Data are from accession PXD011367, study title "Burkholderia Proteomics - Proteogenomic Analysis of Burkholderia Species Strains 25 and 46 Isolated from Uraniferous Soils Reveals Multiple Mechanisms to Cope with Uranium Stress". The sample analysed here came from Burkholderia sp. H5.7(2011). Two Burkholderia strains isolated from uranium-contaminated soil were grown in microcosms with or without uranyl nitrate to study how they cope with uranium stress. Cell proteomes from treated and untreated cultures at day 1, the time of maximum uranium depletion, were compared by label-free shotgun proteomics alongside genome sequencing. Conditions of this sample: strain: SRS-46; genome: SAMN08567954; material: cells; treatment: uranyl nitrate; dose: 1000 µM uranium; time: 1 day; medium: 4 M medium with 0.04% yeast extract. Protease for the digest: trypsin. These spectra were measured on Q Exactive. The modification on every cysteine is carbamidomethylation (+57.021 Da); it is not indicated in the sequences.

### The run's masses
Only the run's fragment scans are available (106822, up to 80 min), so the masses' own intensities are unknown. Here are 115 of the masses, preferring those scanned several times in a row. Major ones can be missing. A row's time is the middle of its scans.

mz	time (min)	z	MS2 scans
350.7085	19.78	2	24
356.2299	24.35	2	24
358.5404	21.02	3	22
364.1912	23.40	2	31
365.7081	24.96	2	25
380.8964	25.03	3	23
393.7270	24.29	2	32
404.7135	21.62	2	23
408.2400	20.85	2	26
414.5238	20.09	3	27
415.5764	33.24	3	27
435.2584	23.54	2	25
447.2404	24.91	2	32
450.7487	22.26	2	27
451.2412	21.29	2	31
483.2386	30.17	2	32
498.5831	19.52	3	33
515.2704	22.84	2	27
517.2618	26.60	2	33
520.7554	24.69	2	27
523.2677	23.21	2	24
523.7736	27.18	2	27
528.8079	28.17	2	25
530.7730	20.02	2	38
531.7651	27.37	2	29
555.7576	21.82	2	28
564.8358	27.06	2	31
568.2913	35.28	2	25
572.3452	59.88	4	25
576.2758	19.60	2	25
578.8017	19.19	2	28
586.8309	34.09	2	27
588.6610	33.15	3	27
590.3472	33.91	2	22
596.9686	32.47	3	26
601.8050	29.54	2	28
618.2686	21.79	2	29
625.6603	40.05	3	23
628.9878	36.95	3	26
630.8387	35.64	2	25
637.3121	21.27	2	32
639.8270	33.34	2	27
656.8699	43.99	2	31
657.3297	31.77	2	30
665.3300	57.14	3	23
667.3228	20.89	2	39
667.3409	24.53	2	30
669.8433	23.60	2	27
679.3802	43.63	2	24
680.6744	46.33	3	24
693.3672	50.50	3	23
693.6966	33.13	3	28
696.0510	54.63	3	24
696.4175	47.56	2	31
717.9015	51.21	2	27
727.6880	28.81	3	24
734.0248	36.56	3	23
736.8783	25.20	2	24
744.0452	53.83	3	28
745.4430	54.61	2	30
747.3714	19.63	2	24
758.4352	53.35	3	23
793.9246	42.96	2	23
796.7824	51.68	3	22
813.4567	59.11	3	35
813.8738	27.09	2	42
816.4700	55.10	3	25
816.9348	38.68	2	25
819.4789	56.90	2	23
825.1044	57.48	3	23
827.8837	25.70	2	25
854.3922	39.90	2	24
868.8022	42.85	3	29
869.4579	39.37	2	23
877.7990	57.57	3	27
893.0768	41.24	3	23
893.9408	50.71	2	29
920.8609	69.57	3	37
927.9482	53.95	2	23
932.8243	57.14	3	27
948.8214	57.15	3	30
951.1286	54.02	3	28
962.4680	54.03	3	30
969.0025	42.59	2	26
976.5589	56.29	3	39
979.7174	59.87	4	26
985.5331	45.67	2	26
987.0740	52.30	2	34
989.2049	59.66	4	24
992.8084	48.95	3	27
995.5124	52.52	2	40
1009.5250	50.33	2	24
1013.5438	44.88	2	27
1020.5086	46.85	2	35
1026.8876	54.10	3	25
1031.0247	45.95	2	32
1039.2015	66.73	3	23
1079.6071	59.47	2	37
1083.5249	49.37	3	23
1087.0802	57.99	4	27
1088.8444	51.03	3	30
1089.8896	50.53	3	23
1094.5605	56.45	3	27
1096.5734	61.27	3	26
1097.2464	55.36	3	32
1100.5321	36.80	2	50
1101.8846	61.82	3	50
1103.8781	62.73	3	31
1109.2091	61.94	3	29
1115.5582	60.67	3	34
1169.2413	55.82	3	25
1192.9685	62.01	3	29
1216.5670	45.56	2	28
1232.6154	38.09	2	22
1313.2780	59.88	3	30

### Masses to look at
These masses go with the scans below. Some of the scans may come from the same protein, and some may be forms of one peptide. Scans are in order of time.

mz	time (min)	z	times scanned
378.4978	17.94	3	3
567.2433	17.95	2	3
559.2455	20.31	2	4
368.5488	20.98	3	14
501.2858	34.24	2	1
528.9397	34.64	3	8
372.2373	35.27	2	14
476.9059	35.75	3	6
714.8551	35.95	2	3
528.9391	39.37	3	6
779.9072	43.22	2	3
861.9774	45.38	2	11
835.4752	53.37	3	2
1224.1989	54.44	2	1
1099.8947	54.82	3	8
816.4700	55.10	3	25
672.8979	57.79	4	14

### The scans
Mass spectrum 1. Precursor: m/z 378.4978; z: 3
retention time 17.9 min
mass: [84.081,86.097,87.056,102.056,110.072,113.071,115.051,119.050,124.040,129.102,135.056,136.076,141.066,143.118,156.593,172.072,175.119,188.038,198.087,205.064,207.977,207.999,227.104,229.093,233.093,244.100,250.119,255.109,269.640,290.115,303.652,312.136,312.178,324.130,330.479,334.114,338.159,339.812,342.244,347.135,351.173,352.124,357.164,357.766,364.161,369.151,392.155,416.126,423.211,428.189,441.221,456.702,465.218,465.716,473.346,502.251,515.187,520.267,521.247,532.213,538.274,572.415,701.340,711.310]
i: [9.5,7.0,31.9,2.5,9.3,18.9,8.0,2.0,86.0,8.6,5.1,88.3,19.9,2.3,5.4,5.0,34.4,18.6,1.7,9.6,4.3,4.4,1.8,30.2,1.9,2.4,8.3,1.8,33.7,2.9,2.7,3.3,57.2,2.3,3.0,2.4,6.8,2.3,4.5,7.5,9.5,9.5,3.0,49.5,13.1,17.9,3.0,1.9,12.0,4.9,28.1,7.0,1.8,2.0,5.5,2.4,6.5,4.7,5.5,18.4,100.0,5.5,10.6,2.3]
Rank 1: GM(ox)GGNYPEHR
How sure: 99%
Ion assignments: y1 at 175.12, y2 at 312.18, y2++ at 156.59, y3 at 441.22, y4 at 538.27, y4++ at 269.64, y5 at 701.34, y5++ at 351.17, y8++ at 465.22, b2 at 205.06, y3-H2O at 423.21, y4-H2O at 520.27, y4-NH3 at 521.25, y7-NH3++ at 428.19, y8-NH3++ at 456.70, b2-CH4SO at 141.07, b3-CH4SO at 198.09, b4-CH4SO at 255.11, b5-CH4SO at 369.15, b5-NH3 at 416.13, b6-CH4SO at 532.21, parent-CH4SO+++ at 357.16, internal GG at 115.05, internal GN at 172.07, internal PE at 227.10, internal GGN at 229.09, internal PEH at 364.16, internal GGNY at 392.16, immonium N at 87.06, immonium E at 102.06, immonium H at 110.07, immonium Y at 136.08, y8++ 13C at 465.72

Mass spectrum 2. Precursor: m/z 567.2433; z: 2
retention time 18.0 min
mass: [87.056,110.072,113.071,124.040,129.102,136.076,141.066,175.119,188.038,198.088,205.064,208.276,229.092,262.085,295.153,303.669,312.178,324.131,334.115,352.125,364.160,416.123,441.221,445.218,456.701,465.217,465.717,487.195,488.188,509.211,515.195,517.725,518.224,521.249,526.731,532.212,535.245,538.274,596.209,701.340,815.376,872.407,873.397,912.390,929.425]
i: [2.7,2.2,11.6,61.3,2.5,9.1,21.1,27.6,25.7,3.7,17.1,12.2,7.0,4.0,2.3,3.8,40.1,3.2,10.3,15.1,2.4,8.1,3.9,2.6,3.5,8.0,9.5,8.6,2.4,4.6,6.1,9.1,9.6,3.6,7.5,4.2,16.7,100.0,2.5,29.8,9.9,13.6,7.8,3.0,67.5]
The same neutral mass as scan 1, at another charge and at about the same time. The peaks in common include that scan's b2, y1, y2, y3, y4, y5 and y8++.
Rank 1: GM(ox)GGNYPEHR
How sure: 99%
Ion assignments: y1 at 175.12, y2 at 312.18, y3 at 441.22, y4 at 538.27, y5 at 701.34, y6 at 815.38, y7 at 872.41, y8 at 929.43, y8++ at 465.22, b2 at 205.06, b3 at 262.09, b6 at 596.21, y2-NH3 at 295.15, y4-NH3 at 521.25, y8-NH3 at 912.39, y8-NH3++ at 456.70, b2-CH4SO at 141.07, b3-CH4SO at 198.09, b5-NH3 at 416.12, b6-CH4SO at 532.21, parent-CH4SO++ at 535.25, internal GGN at 229.09, internal PEH at 364.16, immonium N at 87.06, immonium H at 110.07, immonium Y at 136.08

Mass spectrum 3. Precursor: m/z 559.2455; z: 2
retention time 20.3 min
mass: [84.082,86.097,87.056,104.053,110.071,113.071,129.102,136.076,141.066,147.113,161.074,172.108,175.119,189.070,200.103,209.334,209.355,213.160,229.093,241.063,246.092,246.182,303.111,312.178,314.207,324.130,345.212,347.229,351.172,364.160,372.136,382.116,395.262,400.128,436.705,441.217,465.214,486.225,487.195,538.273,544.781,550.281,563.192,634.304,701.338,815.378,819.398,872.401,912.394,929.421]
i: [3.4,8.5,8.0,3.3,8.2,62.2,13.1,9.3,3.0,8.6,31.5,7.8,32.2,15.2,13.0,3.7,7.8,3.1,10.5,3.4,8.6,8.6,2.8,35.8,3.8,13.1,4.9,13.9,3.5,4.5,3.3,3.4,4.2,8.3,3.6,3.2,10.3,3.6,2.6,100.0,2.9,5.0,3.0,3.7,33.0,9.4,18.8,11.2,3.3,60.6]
Compared with scan 1, the neutral mass is about 16.00 Da lighter. Recurring here: scan 1's y1, y2, y3, y4, y5, y5++ and y8++. Moved by the same mass: that scan's b2 to 189.07.
Rank 1: GMGGNYPEHR
How sure: 99%
Ion assignments: y1 at 175.12, y2 at 312.18, y3 at 441.22, y4 at 538.27, y5 at 701.34, y5++ at 351.17, y6 at 815.38, y7 at 872.40, y7++ at 436.71, y8 at 929.42, y8++ at 465.21, b2 at 189.07, b3 at 246.09, b4 at 303.11, y8-NH3 at 912.39, b5-NH3 at 400.13, b6-NH3 at 563.19, a2 at 161.07, internal GGN at 229.09, internal PEH at 364.16, immonium N at 87.06, immonium M at 104.05, immonium H at 110.07, immonium Y at 136.08

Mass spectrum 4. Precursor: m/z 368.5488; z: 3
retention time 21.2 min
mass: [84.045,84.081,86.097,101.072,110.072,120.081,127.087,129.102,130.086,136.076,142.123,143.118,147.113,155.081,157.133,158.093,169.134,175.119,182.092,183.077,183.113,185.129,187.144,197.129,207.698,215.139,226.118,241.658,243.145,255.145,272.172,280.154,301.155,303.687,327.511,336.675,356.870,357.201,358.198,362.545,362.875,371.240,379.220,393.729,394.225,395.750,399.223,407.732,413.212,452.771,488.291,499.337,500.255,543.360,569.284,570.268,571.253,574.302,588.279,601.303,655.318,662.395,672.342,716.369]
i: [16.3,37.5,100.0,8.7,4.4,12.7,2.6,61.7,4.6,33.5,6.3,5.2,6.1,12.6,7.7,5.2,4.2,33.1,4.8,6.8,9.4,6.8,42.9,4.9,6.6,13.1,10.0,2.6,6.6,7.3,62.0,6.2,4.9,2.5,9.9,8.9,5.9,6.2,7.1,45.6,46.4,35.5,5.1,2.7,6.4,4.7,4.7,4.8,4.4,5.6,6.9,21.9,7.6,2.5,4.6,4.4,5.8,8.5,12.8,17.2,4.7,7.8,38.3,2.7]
Rank 1: QANKYKVPR
How sure: 99%
Ion assignments: y1 at 175.12, y2 at 272.17, y3 at 371.24, y4 at 499.34, y5 at 662.40, y6++ at 395.75, y7++ at 452.77, y8++ at 488.29, y1-NH3 at 158.09, y2-NH3 at 255.15, y4-NH3++ at 241.66, b2-H2O at 182.09, b2-NH3 at 183.08, b5-NH3 at 588.28, b6-NH3 at 716.37, b6-H2O++ at 358.20, b7-H2O++ at 407.73, a1 at 101.07, parent-H2O+++ at 362.55, parent-NH3+++ at 362.88, internal VP-CO at 169.13, internal VP at 197.13, internal NK at 243.15, immonium Q-NH3 at 84.05, immonium K-NH3 at 84.08, immonium Y at 136.08

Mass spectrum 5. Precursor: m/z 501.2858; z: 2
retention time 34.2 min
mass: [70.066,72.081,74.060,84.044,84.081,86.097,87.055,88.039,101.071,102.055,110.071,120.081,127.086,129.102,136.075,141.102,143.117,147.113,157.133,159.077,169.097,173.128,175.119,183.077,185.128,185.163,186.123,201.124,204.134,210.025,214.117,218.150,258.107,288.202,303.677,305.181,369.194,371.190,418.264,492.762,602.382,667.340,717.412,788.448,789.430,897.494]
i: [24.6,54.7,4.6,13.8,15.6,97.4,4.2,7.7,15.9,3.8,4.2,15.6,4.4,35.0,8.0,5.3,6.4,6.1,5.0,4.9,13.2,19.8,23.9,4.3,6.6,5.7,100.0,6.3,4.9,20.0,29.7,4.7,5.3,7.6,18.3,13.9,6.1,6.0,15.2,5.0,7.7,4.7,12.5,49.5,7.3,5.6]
Rank 1: NVADAIISAK
How sure: 99%
Ion assignments: y1 at 147.11, y2 at 218.15, y3 at 305.18, y4 at 418.26, y6 at 602.38, y7 at 717.41, y8 at 788.45, b2 at 214.12, y1-H2O at 129.10, y2-NH3 at 201.12, a1 at 87.06, a2 at 186.12, internal AI-CO at 157.13, internal SA at 159.08, internal AI at 185.13, internal ADA at 258.11, internal ADAI at 371.19, immonium V at 72.08, immonium K-NH3 at 84.08, immonium L/I at 86.10, immonium D at 88.04

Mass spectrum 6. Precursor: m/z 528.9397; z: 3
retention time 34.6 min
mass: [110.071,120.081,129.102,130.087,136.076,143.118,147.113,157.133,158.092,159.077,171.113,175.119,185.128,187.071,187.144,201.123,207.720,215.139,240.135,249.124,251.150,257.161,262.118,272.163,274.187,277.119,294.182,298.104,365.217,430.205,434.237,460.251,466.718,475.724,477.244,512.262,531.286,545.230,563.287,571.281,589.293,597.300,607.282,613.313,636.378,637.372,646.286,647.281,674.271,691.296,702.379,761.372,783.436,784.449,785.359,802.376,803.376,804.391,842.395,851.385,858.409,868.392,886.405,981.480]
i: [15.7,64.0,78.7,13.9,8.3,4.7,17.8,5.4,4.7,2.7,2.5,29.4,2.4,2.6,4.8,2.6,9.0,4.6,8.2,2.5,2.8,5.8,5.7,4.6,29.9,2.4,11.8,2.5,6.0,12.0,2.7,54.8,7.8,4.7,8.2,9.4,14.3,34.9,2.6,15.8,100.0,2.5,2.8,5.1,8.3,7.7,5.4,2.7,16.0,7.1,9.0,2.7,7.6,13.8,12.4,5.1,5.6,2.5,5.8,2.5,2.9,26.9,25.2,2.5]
Rank 1: RASDDEKFSALAFK
How sure: 99%
Ion assignments: y1 at 147.11, y2 at 294.18, y3 at 365.22, y6 at 636.38, y7 at 783.44, b3++ at 158.09, b4 at 430.21, b5 at 545.23, b6 at 674.27, b7 at 802.38, y1-H2O at 129.10, y1-NH3 at 130.09, internal KFSA at 434.24, immonium F at 120.08

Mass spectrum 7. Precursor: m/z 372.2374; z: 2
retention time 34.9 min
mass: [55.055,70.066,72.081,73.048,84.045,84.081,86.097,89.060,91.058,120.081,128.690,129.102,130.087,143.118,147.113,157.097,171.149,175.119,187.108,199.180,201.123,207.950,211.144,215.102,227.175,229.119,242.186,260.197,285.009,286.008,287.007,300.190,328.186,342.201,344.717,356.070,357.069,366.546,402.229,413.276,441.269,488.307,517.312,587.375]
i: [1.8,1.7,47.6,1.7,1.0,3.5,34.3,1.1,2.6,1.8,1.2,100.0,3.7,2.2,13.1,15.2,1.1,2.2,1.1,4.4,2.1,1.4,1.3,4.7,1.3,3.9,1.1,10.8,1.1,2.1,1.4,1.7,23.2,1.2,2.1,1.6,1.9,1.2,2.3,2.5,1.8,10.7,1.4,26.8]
Rank 1: GVVDLIK
How sure: 45%
Runners-up: GVVDLLK (45%); something else (10%)
Ion assignments (first sequence): y1 at 147.11, y2 at 260.20, y4 at 488.31, y5 at 587.38, b2 at 157.10, y1-NH3 at 130.09, y2-H2O at 242.19, a2 at 129.10, internal VD-CO at 187.11, internal LI-CO at 199.18, internal DL-CO at 201.12, internal VD at 215.10, internal LI at 227.18, internal DL at 229.12, internal VDL at 328.19, internal DLI at 342.20, internal VDLI at 441.27, immonium V at 72.08, immonium K-NH3 at 84.08, immonium L/I at 86.10

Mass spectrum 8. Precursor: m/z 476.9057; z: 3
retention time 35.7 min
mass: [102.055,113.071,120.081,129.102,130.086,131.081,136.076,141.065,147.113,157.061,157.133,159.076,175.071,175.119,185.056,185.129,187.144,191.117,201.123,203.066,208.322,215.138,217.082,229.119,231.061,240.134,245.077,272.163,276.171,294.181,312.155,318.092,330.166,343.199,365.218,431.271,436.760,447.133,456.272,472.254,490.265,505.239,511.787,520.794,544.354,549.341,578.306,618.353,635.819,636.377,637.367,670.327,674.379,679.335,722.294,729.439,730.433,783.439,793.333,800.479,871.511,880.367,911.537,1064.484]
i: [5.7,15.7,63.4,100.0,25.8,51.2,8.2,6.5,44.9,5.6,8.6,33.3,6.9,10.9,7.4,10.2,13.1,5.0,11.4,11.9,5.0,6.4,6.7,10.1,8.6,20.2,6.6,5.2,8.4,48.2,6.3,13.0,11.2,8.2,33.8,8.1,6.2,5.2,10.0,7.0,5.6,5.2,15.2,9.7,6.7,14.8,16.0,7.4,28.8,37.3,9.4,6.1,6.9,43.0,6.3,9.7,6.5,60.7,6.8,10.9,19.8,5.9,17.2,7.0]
Compared with scan 6, this peptide measures about 156.10 Da lighter. Recurring here: scan 6's y1, y2, y3, y6 and y7.
Rank 1: ASDDEKFSALAFK
How sure: 99%
Ion assignments: y1 at 147.11, y2 at 294.18, y3 at 365.22, y5 at 549.34, y6 at 636.38, y7 at 783.44, y8 at 911.54, y8++ at 456.27, y9++ at 520.79, y10++ at 578.31, y11++ at 635.82, y12++ at 679.34, b2 at 159.08, b7 at 793.33, b8 at 880.37, b10 at 1064.48, y1-H2O at 129.10, y1-NH3 at 130.09, y2-H2O at 276.17, y9-H2O++ at 511.79, y12-H2O++ at 670.33, b2-H2O at 141.07, a2 at 131.08, internal AL-CO at 157.13, internal SD-CO at 175.07, internal SD-H2O at 185.06, internal AL at 185.13, internal SD at 203.07, internal DE-CO at 217.08, internal DD at 231.06, internal DE at 245.08, internal SAL at 272.16, internal SDD at 318.09, internal SALA at 343.20, internal SDDE at 447.13, immonium E at 102.06, immonium F at 120.08
Another precursor seems to contribute: LTDLIAAGQLAGKR [z=3] - y1 at 175.12, b2 at 215.14, b3 at 330.17, y4 at 431.27, y5 at 544.35, y7 at 729.44, y9 at 871.51

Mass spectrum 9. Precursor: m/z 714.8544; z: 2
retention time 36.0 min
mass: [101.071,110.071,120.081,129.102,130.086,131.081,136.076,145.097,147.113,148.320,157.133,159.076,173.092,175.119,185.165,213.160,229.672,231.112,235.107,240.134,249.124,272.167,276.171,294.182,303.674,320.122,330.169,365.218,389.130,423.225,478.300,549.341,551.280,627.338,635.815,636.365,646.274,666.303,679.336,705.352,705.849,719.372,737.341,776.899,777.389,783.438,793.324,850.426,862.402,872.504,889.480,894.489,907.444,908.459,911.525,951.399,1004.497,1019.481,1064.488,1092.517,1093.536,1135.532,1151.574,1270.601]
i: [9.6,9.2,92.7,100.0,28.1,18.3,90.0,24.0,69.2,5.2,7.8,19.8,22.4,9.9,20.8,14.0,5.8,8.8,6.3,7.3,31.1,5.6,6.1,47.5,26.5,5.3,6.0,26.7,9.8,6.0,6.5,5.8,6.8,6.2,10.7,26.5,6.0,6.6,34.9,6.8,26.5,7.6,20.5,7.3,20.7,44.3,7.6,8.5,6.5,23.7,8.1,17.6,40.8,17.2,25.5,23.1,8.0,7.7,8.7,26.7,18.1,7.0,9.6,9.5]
The same neutral mass as scan 8, in a different charge state and at about the same time. Recurring here: scan 8's y2, y3, y5, y6, y7, y8, y11++ and y12++.
Rank 1: ASDDEKFSALAFK
How sure: 99%
Ion assignments: y1 at 147.11, y2 at 294.18, y3 at 365.22, y4 at 478.30, y5 at 549.34, y6 at 636.37, y7 at 783.44, y8 at 911.53, y11++ at 635.82, y12++ at 679.34, b2 at 159.08, b4 at 389.13, b6 at 646.27, b7 at 793.32, b9 at 951.40, b10 at 1064.49, b11 at 1135.53, y1-H2O at 129.10, y1-NH3 at 130.09, y2-H2O at 276.17, a2 at 131.08, parent-H2O++ at 705.85, internal FS at 235.11, immonium F at 120.08
Another precursor seems to contribute: TAYGQGLADQFEK [z=2] - b2 at 173.09, y3 at 423.23, y4 at 551.28, y5 at 666.30, y6 at 737.34, y7 at 850.43, y8 at 907.44

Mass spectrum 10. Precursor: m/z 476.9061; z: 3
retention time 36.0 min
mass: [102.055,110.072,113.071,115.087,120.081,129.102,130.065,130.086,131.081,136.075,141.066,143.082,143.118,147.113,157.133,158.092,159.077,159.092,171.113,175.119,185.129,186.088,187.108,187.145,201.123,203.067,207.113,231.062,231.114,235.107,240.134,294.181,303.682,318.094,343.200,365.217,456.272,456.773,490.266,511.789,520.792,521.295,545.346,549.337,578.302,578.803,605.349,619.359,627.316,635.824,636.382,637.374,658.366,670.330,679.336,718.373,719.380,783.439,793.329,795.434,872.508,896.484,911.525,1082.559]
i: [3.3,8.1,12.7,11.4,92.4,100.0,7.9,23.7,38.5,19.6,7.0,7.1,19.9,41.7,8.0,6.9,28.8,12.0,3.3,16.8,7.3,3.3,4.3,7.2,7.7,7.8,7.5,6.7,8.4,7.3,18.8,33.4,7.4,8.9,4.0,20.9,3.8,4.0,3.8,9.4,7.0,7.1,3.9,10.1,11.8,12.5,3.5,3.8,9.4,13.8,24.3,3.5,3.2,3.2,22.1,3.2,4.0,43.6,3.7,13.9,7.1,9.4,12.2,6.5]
Same precursor as scan 8 and at about the same time. The peaks in common include scan 8's y5, y7, y8, y8++, y9++, y10++, y11++ and y12++.
Rank 1: ASDDEKFSALAFK
How sure: 99%
Ion assignments: y1 at 147.11, y2 at 294.18, y3 at 365.22, y5 at 549.34, y7 at 783.44, y8 at 911.53, y8++ at 456.27, y9++ at 520.79, y10++ at 578.30, y11++ at 635.82, y12++ at 679.34, b2 at 159.08, b7 at 793.33, y1-H2O at 129.10, y1-NH3 at 130.09, y9-H2O++ at 511.79, y11-NH3++ at 627.32, y12-H2O++ at 670.33, b2-H2O at 141.07, a2 at 131.08, internal AL-CO at 157.13, internal AL at 185.13, internal SD at 203.07, internal FS-CO at 207.11, internal DD at 231.06, internal FS at 235.11, internal SDD at 318.09, internal SALA at 343.20, immonium E at 102.06, immonium F at 120.08, y8++ 13C at 456.77, y9++ 13C at 521.30, y10++ 13C at 578.80

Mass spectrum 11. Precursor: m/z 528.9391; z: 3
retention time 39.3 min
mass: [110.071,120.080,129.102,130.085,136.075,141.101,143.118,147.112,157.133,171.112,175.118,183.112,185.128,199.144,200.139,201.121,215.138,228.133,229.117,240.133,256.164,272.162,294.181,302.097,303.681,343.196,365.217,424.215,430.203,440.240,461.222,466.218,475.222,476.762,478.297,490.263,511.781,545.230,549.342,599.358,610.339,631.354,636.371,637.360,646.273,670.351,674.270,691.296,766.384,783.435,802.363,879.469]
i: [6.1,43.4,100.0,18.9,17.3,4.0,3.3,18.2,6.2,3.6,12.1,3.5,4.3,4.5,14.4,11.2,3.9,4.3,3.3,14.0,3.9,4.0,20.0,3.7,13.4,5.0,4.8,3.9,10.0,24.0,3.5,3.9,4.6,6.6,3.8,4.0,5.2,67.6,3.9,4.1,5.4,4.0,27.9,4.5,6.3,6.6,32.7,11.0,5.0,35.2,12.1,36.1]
Same precursor as scan 6, but 5 min later. Shared peaks include scan 6's b5, b6, b7, y1, y2, y3, y6 and y7.
Rank 1: RASDDEKFSALAFK
How sure: 99%
Ion assignments: y1 at 147.11, y2 at 294.18, y3 at 365.22, y3++ at 183.11, y4 at 478.30, y5 at 549.34, y6 at 636.37, y7 at 783.44, y11+++ at 424.22, b4 at 430.20, b5 at 545.23, b6 at 674.27, b7 at 802.36, b8++ at 475.22, y1-H2O at 129.10, y1-NH3 at 130.09, y9-H2O++ at 511.78, b8-H2O++ at 466.22, a6 at 646.27, internal AL-CO at 157.13, internal AL at 185.13, internal ALA at 256.16, internal SAL at 272.16, internal SALA at 343.20, immonium F at 120.08

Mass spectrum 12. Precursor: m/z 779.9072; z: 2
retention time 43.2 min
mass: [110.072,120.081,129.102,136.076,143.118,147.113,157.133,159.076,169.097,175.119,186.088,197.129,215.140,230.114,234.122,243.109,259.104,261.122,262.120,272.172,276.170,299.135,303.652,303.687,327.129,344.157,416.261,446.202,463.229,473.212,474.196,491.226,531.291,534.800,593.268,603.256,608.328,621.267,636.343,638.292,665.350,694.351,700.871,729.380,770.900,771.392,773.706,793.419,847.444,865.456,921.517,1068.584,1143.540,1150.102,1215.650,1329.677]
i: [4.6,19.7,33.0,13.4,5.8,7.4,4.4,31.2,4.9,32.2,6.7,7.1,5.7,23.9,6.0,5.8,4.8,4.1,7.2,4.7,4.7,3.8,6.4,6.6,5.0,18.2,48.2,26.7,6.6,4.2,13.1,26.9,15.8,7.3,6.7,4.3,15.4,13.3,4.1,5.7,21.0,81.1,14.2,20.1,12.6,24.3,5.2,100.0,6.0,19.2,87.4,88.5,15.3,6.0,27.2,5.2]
Rank 1: TGANFFKVYDQLR
How sure: 99%
Ion assignments: y1 at 175.12, y3 at 416.26, y4 at 531.29, y5 at 694.35, y6 at 793.42, y7 at 921.52, y8 at 1068.58, y8++ at 534.80, y9 at 1215.65, y9++ at 608.33, y10++ at 665.35, y11++ at 700.87, y12++ at 729.38, b2 at 159.08, b3 at 230.11, b4 at 344.16, b5 at 491.23, b6 at 638.29, b8 at 865.46, b10 at 1143.54, b4-NH3 at 327.13, b5-H2O at 473.21, b5-NH3 at 474.20, b6-NH3 at 621.27, b8-H2O at 847.44, a5 at 463.23, parent-H2O++ at 770.90, parent-NH3++ at 771.39, internal AN at 186.09, internal NF-CO at 234.12, internal GAN at 243.11, internal NF at 262.12, internal FK at 276.17, immonium F at 120.08, immonium Y at 136.08

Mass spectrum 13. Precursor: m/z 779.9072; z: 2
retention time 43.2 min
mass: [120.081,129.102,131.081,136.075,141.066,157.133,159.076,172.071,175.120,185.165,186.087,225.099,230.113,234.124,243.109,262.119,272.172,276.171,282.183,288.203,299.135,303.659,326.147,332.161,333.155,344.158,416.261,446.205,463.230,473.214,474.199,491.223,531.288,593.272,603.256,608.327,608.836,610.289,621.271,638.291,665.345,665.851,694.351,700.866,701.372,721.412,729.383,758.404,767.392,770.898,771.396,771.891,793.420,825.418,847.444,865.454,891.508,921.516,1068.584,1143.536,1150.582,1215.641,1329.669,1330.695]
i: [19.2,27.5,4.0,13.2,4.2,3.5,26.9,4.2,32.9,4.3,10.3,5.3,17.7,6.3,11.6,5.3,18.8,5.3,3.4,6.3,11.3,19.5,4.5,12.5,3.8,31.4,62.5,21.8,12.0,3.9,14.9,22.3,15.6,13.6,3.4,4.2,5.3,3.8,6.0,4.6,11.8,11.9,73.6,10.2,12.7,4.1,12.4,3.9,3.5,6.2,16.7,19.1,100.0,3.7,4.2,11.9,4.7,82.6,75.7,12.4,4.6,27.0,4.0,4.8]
Same precursor as scan 12 and at about the same time. Recurring here: scan 12's y6, y7, y8, y9, y9++, y10++, y11++ and y12++.
Rank 1: TGANFFKVYDQLR
How sure: 99%
Ion assignments: y1 at 175.12, y2 at 288.20, y3 at 416.26, y4 at 531.29, y5 at 694.35, y6 at 793.42, y7 at 921.52, y8 at 1068.58, y9 at 1215.64, y9++ at 608.33, y10++ at 665.35, y11++ at 700.87, y12++ at 729.38, b2 at 159.08, b3 at 230.11, b4 at 344.16, b5 at 491.22, b6 at 638.29, b8 at 865.45, b10 at 1143.54, b2-H2O at 141.07, b4-H2O at 326.15, b5-H2O at 473.21, b5-NH3 at 474.20, b6-NH3 at 621.27, b8-H2O at 847.44, a2 at 131.08, a5 at 463.23, parent-H2O++ at 770.90, parent-NH3++ at 771.40, internal AN at 186.09, internal NF-CO at 234.12, internal GAN at 243.11, internal NF at 262.12, internal FK at 276.17, internal ANF at 333.16, immonium F at 120.08, immonium Y at 136.08, y10++ 13C at 665.85, y11++ 13C at 701.37, parent-NH3++ 13C at 771.89

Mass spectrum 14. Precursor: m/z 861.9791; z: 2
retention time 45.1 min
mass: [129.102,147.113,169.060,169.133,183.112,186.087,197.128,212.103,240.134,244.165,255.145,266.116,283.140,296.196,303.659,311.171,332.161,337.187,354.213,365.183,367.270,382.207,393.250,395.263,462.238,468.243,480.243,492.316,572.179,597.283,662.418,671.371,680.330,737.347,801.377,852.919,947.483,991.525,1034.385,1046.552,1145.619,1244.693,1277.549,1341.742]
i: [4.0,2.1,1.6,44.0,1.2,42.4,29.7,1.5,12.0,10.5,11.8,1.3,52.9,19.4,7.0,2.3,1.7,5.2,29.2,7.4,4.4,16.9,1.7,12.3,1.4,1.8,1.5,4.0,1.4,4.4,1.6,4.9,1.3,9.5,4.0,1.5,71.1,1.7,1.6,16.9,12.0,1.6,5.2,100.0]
Rank 1: ANPVPVVVPIGAEEGFK
How sure: 99%
Ion assignments: y1 at 147.11, y4 at 480.24, y6 at 680.33, y7 at 737.35, y9 at 947.48, y10 at 1046.55, y11 at 1145.62, y12 at 1244.69, y13 at 1341.74, y13++ at 671.37, b2 at 186.09, b3 at 283.14, b4 at 382.21, y1-H2O at 129.10, b2-NH3 at 169.06, b3-NH3 at 266.12, b4-NH3 at 365.18, b5-NH3 at 462.24, a3 at 255.15, a4 at 354.21, internal PV-CO at 169.13, internal PV at 197.13, internal NP at 212.10, internal VPV at 296.20, internal NPV at 311.17, internal PVPV at 393.25, internal VPVV at 395.26, internal PIGAE at 468.24, internal PVPVV at 492.32

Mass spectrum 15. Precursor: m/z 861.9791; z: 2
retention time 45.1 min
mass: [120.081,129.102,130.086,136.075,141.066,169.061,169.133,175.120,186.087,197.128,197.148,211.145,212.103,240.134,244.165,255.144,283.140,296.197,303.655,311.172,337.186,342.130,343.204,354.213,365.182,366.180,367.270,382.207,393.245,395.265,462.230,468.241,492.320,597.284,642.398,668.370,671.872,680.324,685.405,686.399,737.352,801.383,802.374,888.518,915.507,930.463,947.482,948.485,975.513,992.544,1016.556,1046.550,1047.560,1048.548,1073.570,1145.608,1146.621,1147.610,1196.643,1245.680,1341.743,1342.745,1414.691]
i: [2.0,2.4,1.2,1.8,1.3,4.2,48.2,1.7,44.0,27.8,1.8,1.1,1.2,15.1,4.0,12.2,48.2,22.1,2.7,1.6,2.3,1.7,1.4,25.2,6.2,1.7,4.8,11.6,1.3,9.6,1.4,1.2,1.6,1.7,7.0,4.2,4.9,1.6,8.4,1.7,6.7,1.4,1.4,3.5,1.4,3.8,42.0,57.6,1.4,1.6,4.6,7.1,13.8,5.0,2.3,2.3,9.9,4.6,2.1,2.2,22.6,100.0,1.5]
The same precursor as scan 14 and at about the same time. Recurring here: that scan's b2, b3, b4, y6, y7, y9, y10 and y13.
Rank 1: ANPVPVVVPIGAEEGFK
How sure: 99%
Ion assignments: y6 at 680.32, y7 at 737.35, y9 at 947.48, y10 at 1046.55, y13 at 1341.74, b2 at 186.09, b3 at 283.14, b4 at 382.21, y1-H2O at 129.10, y1-NH3 at 130.09, y9-NH3 at 930.46, b2-NH3 at 169.06, b4-NH3 at 365.18, b5-NH3 at 462.23, a3 at 255.14, a4 at 354.21, internal VPV at 296.20, internal NPV at 311.17, internal VPVV at 395.27, internal PVPVV at 492.32, internal PIGAEE at 597.28, immonium F at 120.08

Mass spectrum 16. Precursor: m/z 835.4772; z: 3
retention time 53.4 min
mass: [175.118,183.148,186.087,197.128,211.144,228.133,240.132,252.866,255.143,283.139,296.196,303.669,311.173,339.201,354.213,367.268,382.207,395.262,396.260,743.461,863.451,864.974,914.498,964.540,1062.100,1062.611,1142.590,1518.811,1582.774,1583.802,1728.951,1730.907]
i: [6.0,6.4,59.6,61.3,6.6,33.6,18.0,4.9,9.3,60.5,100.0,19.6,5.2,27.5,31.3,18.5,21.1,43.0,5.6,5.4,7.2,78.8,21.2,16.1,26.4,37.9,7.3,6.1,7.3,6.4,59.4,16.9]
Rank 1: ANPVPVVVPIGAEENFKGVVDLIK
How sure: 45%
Runners-up: ANPVPVVVPIGAEENFKGVVDLLK (45%)
Ion assignments (first sequence): y7 at 743.46, y14 at 1518.81, y16 at 1728.95, y16++ at 864.97, y17++ at 914.50, y20++ at 1062.10, b2 at 186.09, b3 at 283.14, b4 at 382.21, a3 at 255.14, a4 at 354.21, internal PI-CO at 183.15, internal PV at 197.13, internal PI at 211.14, internal VPV at 296.20, internal NPV at 311.17, internal PIGA at 339.20, internal VPVV at 395.26, y20++ 13C at 1062.61

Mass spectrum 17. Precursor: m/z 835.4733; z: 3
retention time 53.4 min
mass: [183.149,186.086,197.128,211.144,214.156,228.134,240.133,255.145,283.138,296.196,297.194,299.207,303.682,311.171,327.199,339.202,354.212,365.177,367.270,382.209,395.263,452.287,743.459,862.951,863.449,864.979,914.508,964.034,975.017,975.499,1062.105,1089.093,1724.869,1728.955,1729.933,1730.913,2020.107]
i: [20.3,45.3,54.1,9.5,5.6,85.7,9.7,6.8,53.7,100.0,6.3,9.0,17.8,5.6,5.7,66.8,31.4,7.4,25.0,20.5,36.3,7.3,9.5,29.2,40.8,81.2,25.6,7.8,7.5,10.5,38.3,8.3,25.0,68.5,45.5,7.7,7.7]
Rank 1: ANPVPVVVPIGAEENFKGVVDLIK
How sure: 45%
Runners-up: ANPVPVVVPIGAEENFKGVVDLLK (45%)
Ion assignments (first sequence): y7 at 743.46, y16 at 1728.96, y16++ at 864.98, y17++ at 914.51, y18++ at 964.03, y20++ at 1062.11, b2 at 186.09, b3 at 283.14, b4 at 382.21, b4-NH3 at 365.18, a3 at 255.15, a4 at 354.21, internal VPV at 296.20, internal NPV at 311.17, internal PIGA at 339.20, internal VPVV at 395.26

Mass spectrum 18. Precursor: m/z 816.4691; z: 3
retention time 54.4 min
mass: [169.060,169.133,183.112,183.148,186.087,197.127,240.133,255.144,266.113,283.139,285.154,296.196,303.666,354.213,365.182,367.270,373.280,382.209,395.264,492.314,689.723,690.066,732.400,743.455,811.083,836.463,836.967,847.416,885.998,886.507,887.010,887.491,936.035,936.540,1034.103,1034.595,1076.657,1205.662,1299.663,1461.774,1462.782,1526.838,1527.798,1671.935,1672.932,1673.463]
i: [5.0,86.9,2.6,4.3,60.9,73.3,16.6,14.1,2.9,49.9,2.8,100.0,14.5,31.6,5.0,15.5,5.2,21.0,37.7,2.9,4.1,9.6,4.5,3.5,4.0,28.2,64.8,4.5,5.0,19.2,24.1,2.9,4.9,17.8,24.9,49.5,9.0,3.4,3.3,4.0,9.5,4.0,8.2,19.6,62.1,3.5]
Relative to scan 14, the neutral mass is about 724.44 Da heavier. Shared peaks include that scan's b2, b3 and b4. Shifted by that mass: scan 14's y7 to 1461.77 (y14 here), y9 to 1671.94 (y16 here).
Rank 1: ANPVPVVVPIGAEEGFKGVVDLIK
How sure: 90%
Ion assignments: y3 at 373.28, y7 at 743.46, y14 at 1461.77, y16 at 1671.94, y16++ at 836.46, y17++ at 886.00, b2 at 186.09, b3 at 283.14, b4 at 382.21, b2-NH3 at 169.06, b3-NH3 at 266.11, b4-NH3 at 365.18, a3 at 255.14, a4 at 354.21, internal VPV at 296.20, internal VPVV at 395.26, internal PVPVV at 492.31

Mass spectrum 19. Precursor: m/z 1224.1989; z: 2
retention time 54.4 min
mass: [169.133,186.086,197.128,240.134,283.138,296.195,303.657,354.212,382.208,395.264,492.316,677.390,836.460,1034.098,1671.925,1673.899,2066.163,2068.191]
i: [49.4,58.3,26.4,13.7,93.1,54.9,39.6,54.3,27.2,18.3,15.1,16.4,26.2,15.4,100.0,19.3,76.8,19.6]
The same neutral mass as scan 18, at another charge and at about the same time. Shared peaks include scan 18's b2, b3, b4, y16 and y16++.
Rank 1: ANPVPVVVPIGAEEGFKGVVDLIK
How sure: 60%
Runners-up: something else (40%)
Ion assignments: y16 at 1671.93, y16++ at 836.46, y20 at 2066.16, b2 at 186.09, b3 at 283.14, b4 at 382.21, b7 at 677.39, a4 at 354.21, internal PV-CO at 169.13, internal PV at 197.13, internal VPV at 296.20, internal VPVV at 395.26, internal PVPVV at 492.32

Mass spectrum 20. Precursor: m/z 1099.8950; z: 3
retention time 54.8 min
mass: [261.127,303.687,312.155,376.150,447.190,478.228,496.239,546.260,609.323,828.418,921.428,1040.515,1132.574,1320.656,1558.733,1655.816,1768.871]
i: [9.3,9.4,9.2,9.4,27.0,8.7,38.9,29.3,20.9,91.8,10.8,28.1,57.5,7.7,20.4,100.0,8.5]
Rank 1: M(ox)LDAVIDFLPSPVDIPPVTGELENGEKTER
How sure: 90%
Ion assignments: y15 at 1655.82, y15++ at 828.42, y19++ at 1040.52, y21++ at 1132.57, b2 at 261.13, b3 at 376.15, b4 at 447.19, b5 at 546.26, b8 at 921.43, b3-CH4SO at 312.16, internal PSPVD at 496.24, internal PSPVDI at 609.32

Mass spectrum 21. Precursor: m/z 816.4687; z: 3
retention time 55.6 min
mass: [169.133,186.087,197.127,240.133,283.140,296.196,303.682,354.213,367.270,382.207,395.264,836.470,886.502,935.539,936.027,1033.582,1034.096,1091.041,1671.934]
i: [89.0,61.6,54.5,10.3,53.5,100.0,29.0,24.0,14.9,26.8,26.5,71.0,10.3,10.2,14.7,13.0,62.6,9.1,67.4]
The same precursor as scan 18. The peaks in common include scan 18's b2, b3, b4, y16 and y16++.
Rank 1: ANPVPVVVPIGAEEGFKGVVDLIK
How sure: 60%
Runners-up: something else (40%)
Ion assignments: y16 at 1671.93, y16++ at 836.47, y18++ at 935.54, y20++ at 1033.58, b2 at 186.09, b3 at 283.14, b4 at 382.21, a4 at 354.21, internal PV-CO at 169.13, internal PV at 197.13, internal VPV at 296.20, internal VPVV at 395.26

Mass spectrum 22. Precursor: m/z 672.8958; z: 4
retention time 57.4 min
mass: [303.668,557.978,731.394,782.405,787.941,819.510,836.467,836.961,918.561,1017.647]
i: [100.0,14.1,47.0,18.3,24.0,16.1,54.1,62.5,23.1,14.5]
Rank 1: LKANPVPVVVPIGAEEGFKGVVDLIK
How sure: 60%
Runners-up: something else (40%)
Ion assignments: y14++ at 731.39, y15++ at 787.94, y16++ at 836.47, y16+++ at 557.98, b8 at 819.51, b9 at 918.56, b10 at 1017.65

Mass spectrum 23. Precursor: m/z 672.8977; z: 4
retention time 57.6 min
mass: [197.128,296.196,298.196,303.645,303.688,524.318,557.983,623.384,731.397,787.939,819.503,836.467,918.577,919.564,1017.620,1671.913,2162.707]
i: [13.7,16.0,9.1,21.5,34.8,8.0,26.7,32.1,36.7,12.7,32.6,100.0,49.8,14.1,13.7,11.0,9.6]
Relative to scan 18, the neutral mass is about 241.18 Da heavier. Shared peaks include that scan's y16 and y16++. Moved by the same mass: scan 18's b3 to 524.32 (b5 here), b4 to 623.38 (b6 here).
Rank 1: LKANPVPVVVPIGAEEGFKGVVDLIK
How sure: 90%
Ion assignments: y14++ at 731.40, y15++ at 787.94, y16 at 1671.91, y16++ at 836.47, y16+++ at 557.98, b5 at 524.32, b6 at 623.38, b8 at 819.50, b9 at 918.58, b3-NH3 at 296.20, b6-NH3++ at 303.69, internal PV at 197.13

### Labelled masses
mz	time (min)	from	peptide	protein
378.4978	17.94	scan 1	GM(ox)GGNYPEHR	fusA
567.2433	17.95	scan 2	GM(ox)GGNYPEHR	fusA
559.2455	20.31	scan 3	GMGGNYPEHR	fusA
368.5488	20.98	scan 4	QANKYKVPR	fusA
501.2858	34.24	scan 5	NVADAIISAK	a variant or close relative of fusA
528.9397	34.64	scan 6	RASDDEKFSALAFK	a variant or close relative of fusA
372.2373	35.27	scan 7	GVVDLIK (I or L uncertain)	fusA
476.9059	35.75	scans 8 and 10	ASDDEKFSALAFK	a variant or close relative of fusA
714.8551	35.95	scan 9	ASDDEKFSALAFK	a variant or close relative of fusA
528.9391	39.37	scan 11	RASDDEKFSALAFK	a variant or close relative of fusA
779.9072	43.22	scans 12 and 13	TGANFFKVYDQLR	fusA
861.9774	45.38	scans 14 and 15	ANPVPVVVPIGAEEGFK	fusA
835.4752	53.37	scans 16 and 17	ANPVPVVVPIGAEENFKGVVDLIK (I or L uncertain)	a variant or close relative of fusA
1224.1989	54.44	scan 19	ANPVPVVVPIGAEEGFKGVVDLIK (uncertain)	fusA, if the peptide is right
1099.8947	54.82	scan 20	M(ox)LDAVIDFLPSPVDIPPVTGELENGEKTER	fusA
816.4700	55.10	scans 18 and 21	ANPVPVVVPIGAEEGFKGVVDLIK	fusA
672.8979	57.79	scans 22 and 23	LKANPVPVVVPIGAEEGFKGVVDLIK	fusA

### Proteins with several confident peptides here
- Scans 1, 2, 3, 4, 5, 6, 7, 8, 9, 10, 11, 12, 13, 14, 15, 16, 17, 18, 20 and 23: 12 peptides of Elongation factor G (fusA, A0A0J5VT33, Burkholderia cepacia) or of its close relatives. Scans 19, 21 and 22 may belong here too.